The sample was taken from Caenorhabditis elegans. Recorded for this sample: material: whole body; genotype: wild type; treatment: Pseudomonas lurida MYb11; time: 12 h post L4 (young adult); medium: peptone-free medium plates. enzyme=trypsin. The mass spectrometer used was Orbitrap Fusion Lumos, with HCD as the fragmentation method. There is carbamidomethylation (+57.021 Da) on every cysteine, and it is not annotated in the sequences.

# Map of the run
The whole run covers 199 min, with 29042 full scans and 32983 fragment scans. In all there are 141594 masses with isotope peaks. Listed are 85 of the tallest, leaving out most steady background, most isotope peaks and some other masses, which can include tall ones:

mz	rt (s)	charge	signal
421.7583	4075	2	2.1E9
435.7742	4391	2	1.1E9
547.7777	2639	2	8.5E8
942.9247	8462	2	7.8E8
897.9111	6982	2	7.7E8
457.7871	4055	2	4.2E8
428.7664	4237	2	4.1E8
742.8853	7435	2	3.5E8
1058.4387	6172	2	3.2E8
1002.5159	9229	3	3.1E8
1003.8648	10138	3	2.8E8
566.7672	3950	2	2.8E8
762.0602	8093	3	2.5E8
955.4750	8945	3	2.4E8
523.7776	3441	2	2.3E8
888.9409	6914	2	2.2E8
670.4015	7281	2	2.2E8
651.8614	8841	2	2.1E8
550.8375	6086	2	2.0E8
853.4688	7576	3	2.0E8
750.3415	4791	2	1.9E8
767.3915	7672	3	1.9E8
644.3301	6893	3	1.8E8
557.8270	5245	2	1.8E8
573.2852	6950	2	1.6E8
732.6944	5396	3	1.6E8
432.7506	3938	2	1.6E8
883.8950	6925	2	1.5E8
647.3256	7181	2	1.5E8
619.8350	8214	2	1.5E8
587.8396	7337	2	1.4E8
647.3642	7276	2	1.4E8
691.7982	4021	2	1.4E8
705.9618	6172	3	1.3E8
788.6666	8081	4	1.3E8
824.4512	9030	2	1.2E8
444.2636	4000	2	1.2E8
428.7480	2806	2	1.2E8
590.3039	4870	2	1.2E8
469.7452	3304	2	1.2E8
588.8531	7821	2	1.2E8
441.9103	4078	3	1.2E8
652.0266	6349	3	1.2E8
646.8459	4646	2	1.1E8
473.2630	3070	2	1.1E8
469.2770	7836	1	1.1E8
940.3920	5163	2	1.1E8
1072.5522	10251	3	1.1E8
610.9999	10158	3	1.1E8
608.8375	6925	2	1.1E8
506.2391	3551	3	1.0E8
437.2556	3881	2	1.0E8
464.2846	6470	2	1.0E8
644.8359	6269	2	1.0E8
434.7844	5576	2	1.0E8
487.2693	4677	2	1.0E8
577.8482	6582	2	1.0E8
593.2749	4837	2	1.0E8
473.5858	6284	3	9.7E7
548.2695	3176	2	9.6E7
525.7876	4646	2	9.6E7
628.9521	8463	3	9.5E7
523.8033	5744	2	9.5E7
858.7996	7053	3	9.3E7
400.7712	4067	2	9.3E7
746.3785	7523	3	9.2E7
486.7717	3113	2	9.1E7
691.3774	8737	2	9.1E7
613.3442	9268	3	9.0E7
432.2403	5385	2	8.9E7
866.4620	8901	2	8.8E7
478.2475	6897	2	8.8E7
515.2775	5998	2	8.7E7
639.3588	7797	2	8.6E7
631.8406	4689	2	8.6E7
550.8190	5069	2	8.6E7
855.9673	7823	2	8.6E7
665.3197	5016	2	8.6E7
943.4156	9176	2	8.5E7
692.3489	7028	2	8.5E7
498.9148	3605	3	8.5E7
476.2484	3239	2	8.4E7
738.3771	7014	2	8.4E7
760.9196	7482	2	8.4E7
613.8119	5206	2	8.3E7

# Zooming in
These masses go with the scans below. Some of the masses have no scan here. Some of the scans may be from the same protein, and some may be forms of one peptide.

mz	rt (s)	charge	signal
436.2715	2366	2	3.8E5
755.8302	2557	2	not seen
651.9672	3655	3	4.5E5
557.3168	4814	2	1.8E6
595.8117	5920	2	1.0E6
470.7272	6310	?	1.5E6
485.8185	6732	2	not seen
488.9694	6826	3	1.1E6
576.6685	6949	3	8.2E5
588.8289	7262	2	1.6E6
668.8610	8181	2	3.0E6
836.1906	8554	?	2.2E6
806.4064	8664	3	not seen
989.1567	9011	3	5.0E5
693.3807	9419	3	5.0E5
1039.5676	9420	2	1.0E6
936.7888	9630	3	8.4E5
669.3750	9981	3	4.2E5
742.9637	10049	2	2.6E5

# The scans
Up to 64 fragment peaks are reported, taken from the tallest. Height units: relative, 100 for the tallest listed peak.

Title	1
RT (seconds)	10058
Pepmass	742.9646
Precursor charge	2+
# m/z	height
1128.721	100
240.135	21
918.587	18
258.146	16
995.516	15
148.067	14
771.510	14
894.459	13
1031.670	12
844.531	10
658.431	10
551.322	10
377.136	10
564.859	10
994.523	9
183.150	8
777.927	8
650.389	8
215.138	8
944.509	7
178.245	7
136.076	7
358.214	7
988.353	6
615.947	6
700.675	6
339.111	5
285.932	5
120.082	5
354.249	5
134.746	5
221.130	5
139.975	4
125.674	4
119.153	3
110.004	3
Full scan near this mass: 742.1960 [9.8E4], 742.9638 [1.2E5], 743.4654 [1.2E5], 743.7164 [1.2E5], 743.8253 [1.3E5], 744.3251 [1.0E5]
Marked peaks:
658.431  y6
771.510  y7
918.587  y8
1031.670  y9
1128.721  y10
564.859  y10 2+
258.146  b3
240.135  b3-H2O
358.214  int PLF
120.082  F immonium
Call: GISVPLFISGLIIR
ID confidence: high
From: TPR_REGION domain-containing protein (ttc-37, Q9BKR2)

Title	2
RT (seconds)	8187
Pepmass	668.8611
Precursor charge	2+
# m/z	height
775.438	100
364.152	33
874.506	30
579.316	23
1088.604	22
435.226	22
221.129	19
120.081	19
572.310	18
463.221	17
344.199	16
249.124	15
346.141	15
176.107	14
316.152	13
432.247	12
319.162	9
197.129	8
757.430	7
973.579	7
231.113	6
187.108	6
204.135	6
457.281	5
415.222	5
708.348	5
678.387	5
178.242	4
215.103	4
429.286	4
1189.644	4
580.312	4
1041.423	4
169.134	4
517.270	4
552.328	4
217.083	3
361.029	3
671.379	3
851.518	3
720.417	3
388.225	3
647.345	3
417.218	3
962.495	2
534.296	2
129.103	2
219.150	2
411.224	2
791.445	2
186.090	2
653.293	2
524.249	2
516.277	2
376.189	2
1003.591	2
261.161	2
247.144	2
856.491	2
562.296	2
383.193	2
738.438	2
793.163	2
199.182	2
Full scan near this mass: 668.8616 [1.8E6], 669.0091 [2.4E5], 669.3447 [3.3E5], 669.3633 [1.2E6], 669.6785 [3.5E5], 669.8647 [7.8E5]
Marked peaks:
204.135  y2
319.162  y3
432.247  y4
579.316  y5
678.387  y6
775.438  y7
388.225  y7 2+
874.506  y8
973.579  y9
1088.604  y10
1189.644  y11
249.124  b2
364.152  b3
463.221  b4
129.103  y1-H2O
187.108  y2-NH3
415.222  y4-NH3
757.430  y7-H2O
856.491  y8-H2O
231.113  b2-H2O
346.141  b3-H2O
221.129  a2
435.226  a4
169.134  int VP-CO
197.129  int VP
215.103  int DV
217.083  int TD
219.150  int VF-CO
247.144  int VF
261.161  int FL
316.152  int TDV
344.199  int PVF
376.189  int FLD
411.224  int DVVP
457.281  int PVFL
572.310  int PVFLD
120.081  F immonium
Call: FTDVVPVFLDGK
ID confidence: very high
From: Probable 3-ketoacyl-CoA thiolase (hadb-1, P34255)

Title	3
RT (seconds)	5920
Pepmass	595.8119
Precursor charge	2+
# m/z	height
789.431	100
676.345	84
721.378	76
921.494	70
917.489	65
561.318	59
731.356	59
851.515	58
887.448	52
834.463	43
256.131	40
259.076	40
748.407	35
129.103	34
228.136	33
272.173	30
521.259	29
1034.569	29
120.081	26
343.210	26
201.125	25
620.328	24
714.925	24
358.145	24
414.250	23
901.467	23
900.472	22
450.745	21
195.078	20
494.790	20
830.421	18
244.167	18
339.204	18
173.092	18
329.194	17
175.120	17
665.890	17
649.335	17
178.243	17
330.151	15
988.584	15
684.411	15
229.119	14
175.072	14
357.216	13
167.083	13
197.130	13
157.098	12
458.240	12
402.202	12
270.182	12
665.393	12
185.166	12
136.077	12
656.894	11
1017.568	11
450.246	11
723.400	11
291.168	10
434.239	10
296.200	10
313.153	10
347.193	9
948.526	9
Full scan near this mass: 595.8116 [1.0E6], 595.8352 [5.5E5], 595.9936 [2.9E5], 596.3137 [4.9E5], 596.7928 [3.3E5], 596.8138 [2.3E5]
Marked peaks:
175.120  y1
272.173  y2
343.210  y3
414.250  y4
561.318  y5
676.345  y6
789.431  y7
917.489  y8
175.072  b2
402.202  b4
450.246  y8-H2O 2+
256.131  b3-H2O
120.081  F immonium
Call: SSVQLDFAAPR
ID confidence: very high
From: U5 small nuclear ribonucleoprotein 200 kDa helicase (snrp-200, Q9U2G0)

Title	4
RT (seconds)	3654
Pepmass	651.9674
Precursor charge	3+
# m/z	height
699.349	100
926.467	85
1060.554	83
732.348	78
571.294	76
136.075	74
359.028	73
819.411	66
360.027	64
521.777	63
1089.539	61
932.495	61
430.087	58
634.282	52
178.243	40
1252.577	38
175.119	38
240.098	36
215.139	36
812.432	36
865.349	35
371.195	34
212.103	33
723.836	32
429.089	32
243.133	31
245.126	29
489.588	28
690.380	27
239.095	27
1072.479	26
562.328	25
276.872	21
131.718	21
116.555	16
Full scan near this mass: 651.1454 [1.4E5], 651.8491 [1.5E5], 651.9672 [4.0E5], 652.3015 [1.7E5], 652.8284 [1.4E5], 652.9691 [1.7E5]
Marked peaks:
175.119  y1
571.294  y5
699.349  y6
812.432  y7
926.467  y8
1089.539  y9
1252.577  y10
732.348  y12 2+
865.349  b7
723.836  y12-NH3 2+
136.075  Y immonium
Call: M(ox)TQNPNYYNLQGTTHR
ID confidence: high
From: U5 small nuclear ribonucleoprotein 200 kDa helicase (snrp-200, Q9U2G0)

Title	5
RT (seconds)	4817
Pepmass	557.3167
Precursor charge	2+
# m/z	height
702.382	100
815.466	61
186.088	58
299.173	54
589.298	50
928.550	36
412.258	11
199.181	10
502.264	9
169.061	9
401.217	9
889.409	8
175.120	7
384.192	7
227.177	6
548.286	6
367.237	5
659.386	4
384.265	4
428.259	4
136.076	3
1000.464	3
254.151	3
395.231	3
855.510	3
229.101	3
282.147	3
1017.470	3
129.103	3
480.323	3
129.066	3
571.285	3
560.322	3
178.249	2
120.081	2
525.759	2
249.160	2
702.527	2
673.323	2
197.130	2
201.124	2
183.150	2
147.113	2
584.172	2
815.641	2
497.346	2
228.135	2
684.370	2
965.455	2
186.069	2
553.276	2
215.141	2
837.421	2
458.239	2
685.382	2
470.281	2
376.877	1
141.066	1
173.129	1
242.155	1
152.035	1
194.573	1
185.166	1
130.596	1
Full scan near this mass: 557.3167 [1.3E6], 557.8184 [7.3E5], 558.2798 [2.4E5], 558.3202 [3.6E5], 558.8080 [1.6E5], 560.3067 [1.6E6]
Marked peaks:
175.120  y1
401.217  y3
502.264  y4
589.298  y5
702.382  y6
815.466  y7
928.550  y8
186.088  b2
299.173  b3
412.258  b4
384.192  y3-NH3
571.285  y5-H2O
684.370  y6-H2O
169.061  b2-NH3
282.147  b3-NH3
395.231  b4-NH3
384.265  a4
173.129  int IS-CO
199.181  int LI-CO
201.124  int IS
227.177  int LI
Call: GQLIISTPER
ID confidence: very high
From: U5 small nuclear ribonucleoprotein 200 kDa helicase (snrp-200, Q9U2G0)

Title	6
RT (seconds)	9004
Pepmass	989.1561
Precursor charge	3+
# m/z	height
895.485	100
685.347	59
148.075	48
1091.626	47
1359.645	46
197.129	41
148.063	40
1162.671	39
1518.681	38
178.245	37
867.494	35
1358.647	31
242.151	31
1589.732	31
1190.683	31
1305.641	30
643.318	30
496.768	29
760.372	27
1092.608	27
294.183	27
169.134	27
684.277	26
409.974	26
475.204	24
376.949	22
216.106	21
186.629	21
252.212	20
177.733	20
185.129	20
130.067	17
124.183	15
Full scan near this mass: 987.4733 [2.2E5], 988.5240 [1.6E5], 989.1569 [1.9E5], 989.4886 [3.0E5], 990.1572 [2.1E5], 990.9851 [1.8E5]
Marked peaks:
294.183  y2
1358.647  y10
1518.681  y11
1589.732  y12
685.347  b6
895.485  b8
496.768  b9 2+
1190.683  b11
867.494  a8
1359.645  y10 13C
Call: RSPLACPLPVVGQACPEENVFWYFK with an M+1 precursor
ID confidence: high
From: Uncharacterized protein (CELE_F52A8.1, Q20637)

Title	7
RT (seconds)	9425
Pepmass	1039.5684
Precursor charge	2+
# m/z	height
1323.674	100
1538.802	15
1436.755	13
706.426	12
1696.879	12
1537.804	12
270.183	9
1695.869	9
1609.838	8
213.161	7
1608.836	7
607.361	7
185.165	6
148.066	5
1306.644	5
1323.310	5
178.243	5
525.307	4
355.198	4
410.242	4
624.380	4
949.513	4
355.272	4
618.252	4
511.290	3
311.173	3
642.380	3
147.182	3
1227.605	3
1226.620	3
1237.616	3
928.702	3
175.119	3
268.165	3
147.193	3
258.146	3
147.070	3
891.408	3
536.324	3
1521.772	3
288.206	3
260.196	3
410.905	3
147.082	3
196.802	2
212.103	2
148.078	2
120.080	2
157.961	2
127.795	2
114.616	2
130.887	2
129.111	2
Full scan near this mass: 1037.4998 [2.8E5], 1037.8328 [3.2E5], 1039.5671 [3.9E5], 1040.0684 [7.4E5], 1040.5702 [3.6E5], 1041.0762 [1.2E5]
Marked peaks:
175.119  y1
288.206  y2
536.324  y4
607.361  y5
706.426  y6
949.513  y8
1226.620  y10
1323.674  y11
1436.755  y12
1537.804  y13
1608.836  y14
1695.869  y15
213.161  b2
270.183  b3
642.380  b7
1306.644  y11-NH3
624.380  b7-H2O
185.165  a2
212.103  int PN
258.146  int GLS
618.252  int PNYQD
120.080  F immonium
1538.802  y13 13C
1609.838  y14 13C
1696.879  y15 13C
Call: LVGLSATLPNYQDVATFLR
ID confidence: very high
From: U5 small nuclear ribonucleoprotein 200 kDa helicase (snrp-200, Q9U2G0)

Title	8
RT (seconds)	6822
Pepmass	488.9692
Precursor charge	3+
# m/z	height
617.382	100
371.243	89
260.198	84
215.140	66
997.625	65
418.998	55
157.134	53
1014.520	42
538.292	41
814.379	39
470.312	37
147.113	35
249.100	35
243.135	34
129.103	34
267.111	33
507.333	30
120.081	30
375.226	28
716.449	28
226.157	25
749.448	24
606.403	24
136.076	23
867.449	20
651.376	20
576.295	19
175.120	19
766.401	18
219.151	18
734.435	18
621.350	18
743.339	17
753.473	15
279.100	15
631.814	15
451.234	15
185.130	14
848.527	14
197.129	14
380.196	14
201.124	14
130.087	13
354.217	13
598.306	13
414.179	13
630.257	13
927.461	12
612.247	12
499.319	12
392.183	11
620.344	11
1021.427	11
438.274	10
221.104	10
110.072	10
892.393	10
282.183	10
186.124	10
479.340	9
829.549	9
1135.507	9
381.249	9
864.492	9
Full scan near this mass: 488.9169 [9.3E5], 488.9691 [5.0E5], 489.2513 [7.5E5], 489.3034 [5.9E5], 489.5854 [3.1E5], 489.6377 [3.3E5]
Marked peaks:
175.120  y1
371.243  y3
186.124  y3 2+
470.312  y4
617.382  y5
716.449  y6
997.625  y9
499.319  y9 2+
243.135  b2
848.527  b8
354.217  y3-NH3
215.140  a2
282.183  int PAL
381.249  int PALV
507.333  int PKPAL
606.403  int PKPALV
120.081  F immonium
Call: LEPKPALVFVPVR
ID confidence: very high
From: U5 small nuclear ribonucleoprotein 200 kDa helicase (snrp-200, Q9U2G0)
Likely interfering peptide: ALEHFTDLYDIK, 3+, precursor 488.92. Ions: y1 147.113, b2 185.130, y2 260.198, y3 375.226, b4 451.234, y4 538.292, b5 598.306, y5 651.376, y6 766.401, b7 814.379, y7 867.449, b8 927.461, y8 1014.520

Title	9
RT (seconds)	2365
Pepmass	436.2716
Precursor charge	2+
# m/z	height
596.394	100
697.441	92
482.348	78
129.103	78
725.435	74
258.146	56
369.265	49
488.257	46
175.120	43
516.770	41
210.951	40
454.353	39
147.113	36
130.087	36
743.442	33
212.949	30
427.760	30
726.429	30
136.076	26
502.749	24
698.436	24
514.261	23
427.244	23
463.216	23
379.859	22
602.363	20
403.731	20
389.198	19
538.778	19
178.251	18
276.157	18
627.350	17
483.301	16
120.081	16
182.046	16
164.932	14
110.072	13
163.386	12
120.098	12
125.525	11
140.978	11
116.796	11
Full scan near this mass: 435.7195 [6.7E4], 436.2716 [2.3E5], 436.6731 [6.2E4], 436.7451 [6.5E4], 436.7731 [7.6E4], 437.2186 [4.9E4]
Marked peaks:
147.113  y1
276.157  y2
369.265  b3
482.348  b4
596.394  b5
725.435  b6
129.103  y1-H2O
130.087  y1-NH3
258.146  y2-H2O
454.353  a4
697.441  a6
427.760  precursor-NH3 2+
Call: RLVINEK
ID confidence: low
From: U5 small nuclear ribonucleoprotein 200 kDa helicase (snrp-200, Q9U2G0), if the peptide is right

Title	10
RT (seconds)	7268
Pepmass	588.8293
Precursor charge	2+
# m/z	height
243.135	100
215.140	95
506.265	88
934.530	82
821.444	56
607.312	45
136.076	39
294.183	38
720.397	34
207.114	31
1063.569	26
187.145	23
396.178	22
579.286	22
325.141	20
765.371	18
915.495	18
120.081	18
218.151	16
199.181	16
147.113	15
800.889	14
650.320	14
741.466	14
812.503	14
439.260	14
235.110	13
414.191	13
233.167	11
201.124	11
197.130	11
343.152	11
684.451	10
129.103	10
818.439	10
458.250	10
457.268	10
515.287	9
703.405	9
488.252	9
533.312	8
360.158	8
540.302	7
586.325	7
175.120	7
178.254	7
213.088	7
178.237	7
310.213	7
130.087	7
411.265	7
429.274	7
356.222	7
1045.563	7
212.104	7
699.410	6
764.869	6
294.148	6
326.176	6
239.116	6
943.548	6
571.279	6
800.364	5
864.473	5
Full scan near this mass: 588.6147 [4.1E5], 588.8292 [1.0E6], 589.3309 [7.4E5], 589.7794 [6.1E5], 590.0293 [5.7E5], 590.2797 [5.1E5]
Marked peaks:
147.113  y1
294.183  y2
506.265  y4
607.312  y5
720.397  y6
821.444  y7
934.530  y8
1063.569  y9
243.135  b2
356.222  b3
457.268  b4
129.103  y1-H2O
130.087  y1-NH3
488.252  y4-H2O
1045.563  y9-H2O
439.260  b4-H2O
215.140  a2
429.274  a4
213.088  int PD
360.158  int PDF
120.081  F immonium
Call: IELTITPDFK
ID confidence: very high
From: U5 small nuclear ribonucleoprotein 200 kDa helicase (snrp-200, Q9U2G0)

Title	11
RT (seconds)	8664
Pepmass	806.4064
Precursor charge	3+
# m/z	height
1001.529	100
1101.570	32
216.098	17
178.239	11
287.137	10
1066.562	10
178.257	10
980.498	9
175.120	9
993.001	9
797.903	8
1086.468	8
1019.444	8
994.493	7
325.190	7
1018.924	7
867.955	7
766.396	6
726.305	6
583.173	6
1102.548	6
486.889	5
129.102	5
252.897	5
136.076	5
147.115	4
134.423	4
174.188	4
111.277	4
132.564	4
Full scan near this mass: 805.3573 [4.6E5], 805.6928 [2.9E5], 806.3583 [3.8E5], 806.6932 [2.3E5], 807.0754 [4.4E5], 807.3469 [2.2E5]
Marked peaks:
867.955  y16 2+
1001.529  y19 2+
1101.570  y21 2+
216.098  b2
287.137  b3
994.493  b19 2+
993.001  y19-NH3 2+
325.190  int LPN
Call: SQAEPGLDQTRPFGIPTGLPNLS with a sodium ion in place of a proton (+21.982 Da) (unlocalised)
ID confidence: low
From: Probable mitochondrial import inner membrane translocase subunit tim-17B.1 (timm-17B.1, O44477), if the peptide is right

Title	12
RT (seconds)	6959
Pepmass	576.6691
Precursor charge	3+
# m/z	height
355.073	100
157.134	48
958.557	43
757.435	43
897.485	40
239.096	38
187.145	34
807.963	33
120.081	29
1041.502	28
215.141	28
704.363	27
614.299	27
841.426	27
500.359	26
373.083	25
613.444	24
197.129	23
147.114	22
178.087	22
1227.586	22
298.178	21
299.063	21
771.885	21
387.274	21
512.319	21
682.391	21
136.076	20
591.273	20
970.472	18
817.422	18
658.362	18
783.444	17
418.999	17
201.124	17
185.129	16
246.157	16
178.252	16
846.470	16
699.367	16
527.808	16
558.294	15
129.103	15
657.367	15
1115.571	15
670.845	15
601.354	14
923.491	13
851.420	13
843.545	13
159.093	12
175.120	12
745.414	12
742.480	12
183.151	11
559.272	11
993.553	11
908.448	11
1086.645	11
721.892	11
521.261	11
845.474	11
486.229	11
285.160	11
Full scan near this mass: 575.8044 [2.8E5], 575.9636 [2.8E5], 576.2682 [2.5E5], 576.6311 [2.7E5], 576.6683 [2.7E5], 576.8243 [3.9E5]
Marked peaks:
175.120  y1
387.274  y3
500.359  y4
613.444  y5
742.480  y6
843.545  y7
958.557  y8
1086.645  y9
757.435  y13 2+
807.963  y14 2+
215.141  b2
1115.571  b10
558.294  b10 2+
197.129  b2-H2O
187.145  a2
Call: LTAELNKDTELIVLR
ID confidence: very high
From: U5 small nuclear ribonucleoprotein 200 kDa helicase (snrp-200, Q9U2G0)

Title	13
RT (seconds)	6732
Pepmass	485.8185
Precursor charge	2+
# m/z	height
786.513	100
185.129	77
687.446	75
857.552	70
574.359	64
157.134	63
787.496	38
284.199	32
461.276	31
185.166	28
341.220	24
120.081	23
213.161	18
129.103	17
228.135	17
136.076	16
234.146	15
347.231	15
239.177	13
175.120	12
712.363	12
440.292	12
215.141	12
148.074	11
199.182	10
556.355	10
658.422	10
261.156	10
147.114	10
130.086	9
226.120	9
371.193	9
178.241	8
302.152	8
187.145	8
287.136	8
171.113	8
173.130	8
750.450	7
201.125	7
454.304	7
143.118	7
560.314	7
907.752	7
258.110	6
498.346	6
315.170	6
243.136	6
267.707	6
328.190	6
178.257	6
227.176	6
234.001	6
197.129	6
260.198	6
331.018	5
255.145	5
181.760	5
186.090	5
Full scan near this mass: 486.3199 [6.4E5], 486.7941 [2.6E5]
Marked peaks:
147.114  y1
234.146  y2
347.231  y3
461.276  y4
574.359  y5
687.446  y6
786.513  y7
857.552  y8
185.129  b2
284.199  b3
129.103  y1-H2O
130.086  y1-NH3
157.134  a2
143.118  int AV-CO
171.113  int AV
173.130  int LS-CO
185.166  int VL-CO
199.182  int LI-CO
201.125  int LS
213.161  int VL
227.176  int LI
228.135  int IN
315.170  int NLS
341.220  int LIN
440.292  int VLIN
454.304  int LINL
Call: IAVLINLSK
ID confidence: very high
From: U5 small nuclear ribonucleoprotein 200 kDa helicase (snrp-200, Q9U2G0)

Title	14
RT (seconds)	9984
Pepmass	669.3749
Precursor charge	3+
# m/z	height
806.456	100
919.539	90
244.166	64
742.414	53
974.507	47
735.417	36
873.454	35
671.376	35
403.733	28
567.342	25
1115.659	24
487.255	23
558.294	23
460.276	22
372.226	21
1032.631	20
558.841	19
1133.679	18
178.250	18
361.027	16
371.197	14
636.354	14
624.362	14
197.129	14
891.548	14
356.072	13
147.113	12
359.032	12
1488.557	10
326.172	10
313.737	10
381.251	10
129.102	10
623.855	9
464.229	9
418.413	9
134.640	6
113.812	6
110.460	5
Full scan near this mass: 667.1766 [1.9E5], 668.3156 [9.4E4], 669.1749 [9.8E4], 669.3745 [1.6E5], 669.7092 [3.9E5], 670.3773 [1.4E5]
Marked peaks:
147.113  y1
244.166  y2
372.226  y4
487.255  y5
558.294  y6
671.376  y7
742.414  y8
873.454  y9
974.507  y10
636.354  b6
735.417  b7
806.456  b8
403.733  b8 2+
919.539  b9
460.276  b9 2+
1032.631  b10
1133.679  b11
567.342  b11 2+
129.102  y1-H2O
1115.659  b11-H2O
623.855  b12-H2O 2+
891.548  a9
197.129  int PV
371.197  int ALAD
624.362  b12-H2O 2+ 13C
Call: (pyro)-QTRPVAVALLTMALADGAPK
ID confidence: very high
From: U5 small nuclear ribonucleoprotein 200 kDa helicase (snrp-200, Q9U2G0)

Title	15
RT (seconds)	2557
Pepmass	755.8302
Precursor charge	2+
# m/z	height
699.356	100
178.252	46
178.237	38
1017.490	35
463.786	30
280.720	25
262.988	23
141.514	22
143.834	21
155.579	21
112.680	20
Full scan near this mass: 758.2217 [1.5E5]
Marked peaks:
699.356  y7
1017.490  y11
Call: AQM(ox)M(ox)GGGFPGQQGGR
ID confidence: low
From: Troponin T, skeletal muscle (tnt-4, K8ERV5), if the peptide is right

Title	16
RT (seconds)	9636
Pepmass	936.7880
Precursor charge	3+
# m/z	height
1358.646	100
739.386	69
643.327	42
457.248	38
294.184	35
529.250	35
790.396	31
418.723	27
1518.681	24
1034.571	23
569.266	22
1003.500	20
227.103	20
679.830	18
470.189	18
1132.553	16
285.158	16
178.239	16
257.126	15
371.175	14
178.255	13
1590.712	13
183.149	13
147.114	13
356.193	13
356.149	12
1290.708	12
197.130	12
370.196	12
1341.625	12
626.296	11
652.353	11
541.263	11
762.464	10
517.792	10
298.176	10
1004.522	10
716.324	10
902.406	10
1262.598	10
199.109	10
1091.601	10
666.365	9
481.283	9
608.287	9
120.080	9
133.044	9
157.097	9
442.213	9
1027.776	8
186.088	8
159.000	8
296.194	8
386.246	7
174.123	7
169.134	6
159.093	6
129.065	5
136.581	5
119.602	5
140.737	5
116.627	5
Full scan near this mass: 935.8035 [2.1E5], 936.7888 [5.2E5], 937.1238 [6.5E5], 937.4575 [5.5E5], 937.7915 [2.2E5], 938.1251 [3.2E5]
Marked peaks:
147.114  y1
294.184  y2
457.248  y3
643.327  y4
790.396  y5
1003.500  y7
1132.553  y8
1358.646  y10
679.830  y10 2+
1518.681  y11
298.176  b3
529.250  b5
626.296  b6
739.386  b7
1034.571  b10
1091.601  b11
1290.708  b13
1341.625  y10-NH3
608.287  b6-H2O
157.097  a2
169.134  int PV-CO
186.088  int GQ
197.130  int PV
199.109  int PE-CO
227.103  int PE
257.126  int GQA
285.158  int VGQ
356.149  int PEE
356.193  int VGQA
371.175  int CPL
442.213  int PLAC
470.189  int PEEN
481.283  int PVVGQ
652.353  int PLACPL
716.324  int PEENVF
120.080  F immonium
133.044  C(cam) immonium
159.093  W immonium
Call: SPLACPLPVVGQACPEENVFWYFK
ID confidence: very high
From: Uncharacterized protein (CELE_F52A8.1, Q20637)

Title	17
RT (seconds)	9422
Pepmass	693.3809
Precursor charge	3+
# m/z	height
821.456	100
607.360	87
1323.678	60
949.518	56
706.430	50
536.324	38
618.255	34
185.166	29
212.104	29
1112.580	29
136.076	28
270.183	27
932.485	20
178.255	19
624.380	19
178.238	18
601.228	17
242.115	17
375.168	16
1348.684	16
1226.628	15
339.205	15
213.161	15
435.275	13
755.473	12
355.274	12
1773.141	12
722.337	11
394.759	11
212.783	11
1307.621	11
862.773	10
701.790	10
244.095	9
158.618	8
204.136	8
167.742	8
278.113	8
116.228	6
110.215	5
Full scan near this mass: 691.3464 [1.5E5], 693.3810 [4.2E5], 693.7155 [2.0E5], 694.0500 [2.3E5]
Same neutral mass as scan 7, at another charge and at about the same time. The peaks in common include that scan's b2, b3, y4, y5, y6, y8, y10 and y11.
Marked peaks:
435.275  y3
536.324  y4
607.360  y5
706.430  y6
821.456  y7
949.518  y8
1112.580  y9
1226.628  y10
1323.678  y11
213.161  b2
270.183  b3
755.473  b8
932.485  y8-NH3
624.380  b7-H2O
185.166  a2
212.104  int PN
244.095  int QD
278.113  int NY
375.168  int PNY
618.255  int PNYQD
136.076  Y immonium
Call: LVGLSATLPNYQDVATFLR
ID confidence: very high
From: U5 small nuclear ribonucleoprotein 200 kDa helicase (snrp-200, Q9U2G0)

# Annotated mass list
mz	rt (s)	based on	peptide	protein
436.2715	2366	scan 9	RLVINEK (uncertain)	snrp-200, if the peptide is right
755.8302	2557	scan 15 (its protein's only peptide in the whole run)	AQM(ox)M(ox)GGGFPGQQGGR (uncertain)	tnt-4, if the peptide is right (rests on one peptide)
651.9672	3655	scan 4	M(ox)TQNPNYYNLQGTTHR	snrp-200
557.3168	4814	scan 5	GQLIISTPER	snrp-200
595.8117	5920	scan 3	SSVQLDFAAPR	snrp-200
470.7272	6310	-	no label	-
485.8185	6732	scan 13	IAVLINLSK	snrp-200
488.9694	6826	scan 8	LEPKPALVFVPVR	snrp-200
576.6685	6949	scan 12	LTAELNKDTELIVLR	snrp-200
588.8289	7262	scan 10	IELTITPDFK	snrp-200
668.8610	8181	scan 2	FTDVVPVFLDGK	hadb-1
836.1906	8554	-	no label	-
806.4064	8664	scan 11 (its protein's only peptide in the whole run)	SQAEPGLDQTRPFGIPTGLPNLS and a sodium ion in place of a proton (+21.982 Da), position not fixed by the fragments (only a guess)	timm-17B.1, if the peptide is right (rests on one peptide)
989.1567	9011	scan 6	RSPLACPLPVVGQACPEENVFWYFK with an M+1 precursor	Uncharacterized protein (Q20637)
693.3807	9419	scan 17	LVGLSATLPNYQDVATFLR	snrp-200
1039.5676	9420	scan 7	LVGLSATLPNYQDVATFLR	snrp-200
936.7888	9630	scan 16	SPLACPLPVVGQACPEENVFWYFK	Uncharacterized protein (Q20637)
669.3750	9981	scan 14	(pyro)-QTRPVAVALLTMALADGAPK	snrp-200
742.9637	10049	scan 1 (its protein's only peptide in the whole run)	GISVPLFISGLIIR	ttc-37 (rests on one peptide)

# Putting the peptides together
- Scans 3, 4, 5, 7, 8, 10, 12, 13, 14 and 17: 9 peptides of U5 small nuclear ribonucleoprotein 200 kDa helicase (snrp-200, Q9U2G0). These scans cover residues 164-172, 642-660, 1193-1202, 1416-1425, 1551-1563, 1565-1584, 1763-1778, 1903-1917 and 2090-2100 of its 2145 residues. Scan 9 may belong here too.
- Scans 6 and 16: 2 peptides of Uncharacterized protein (CELE_F52A8.1, Q20637). These scans cover residues 43-67 of its 110 residues.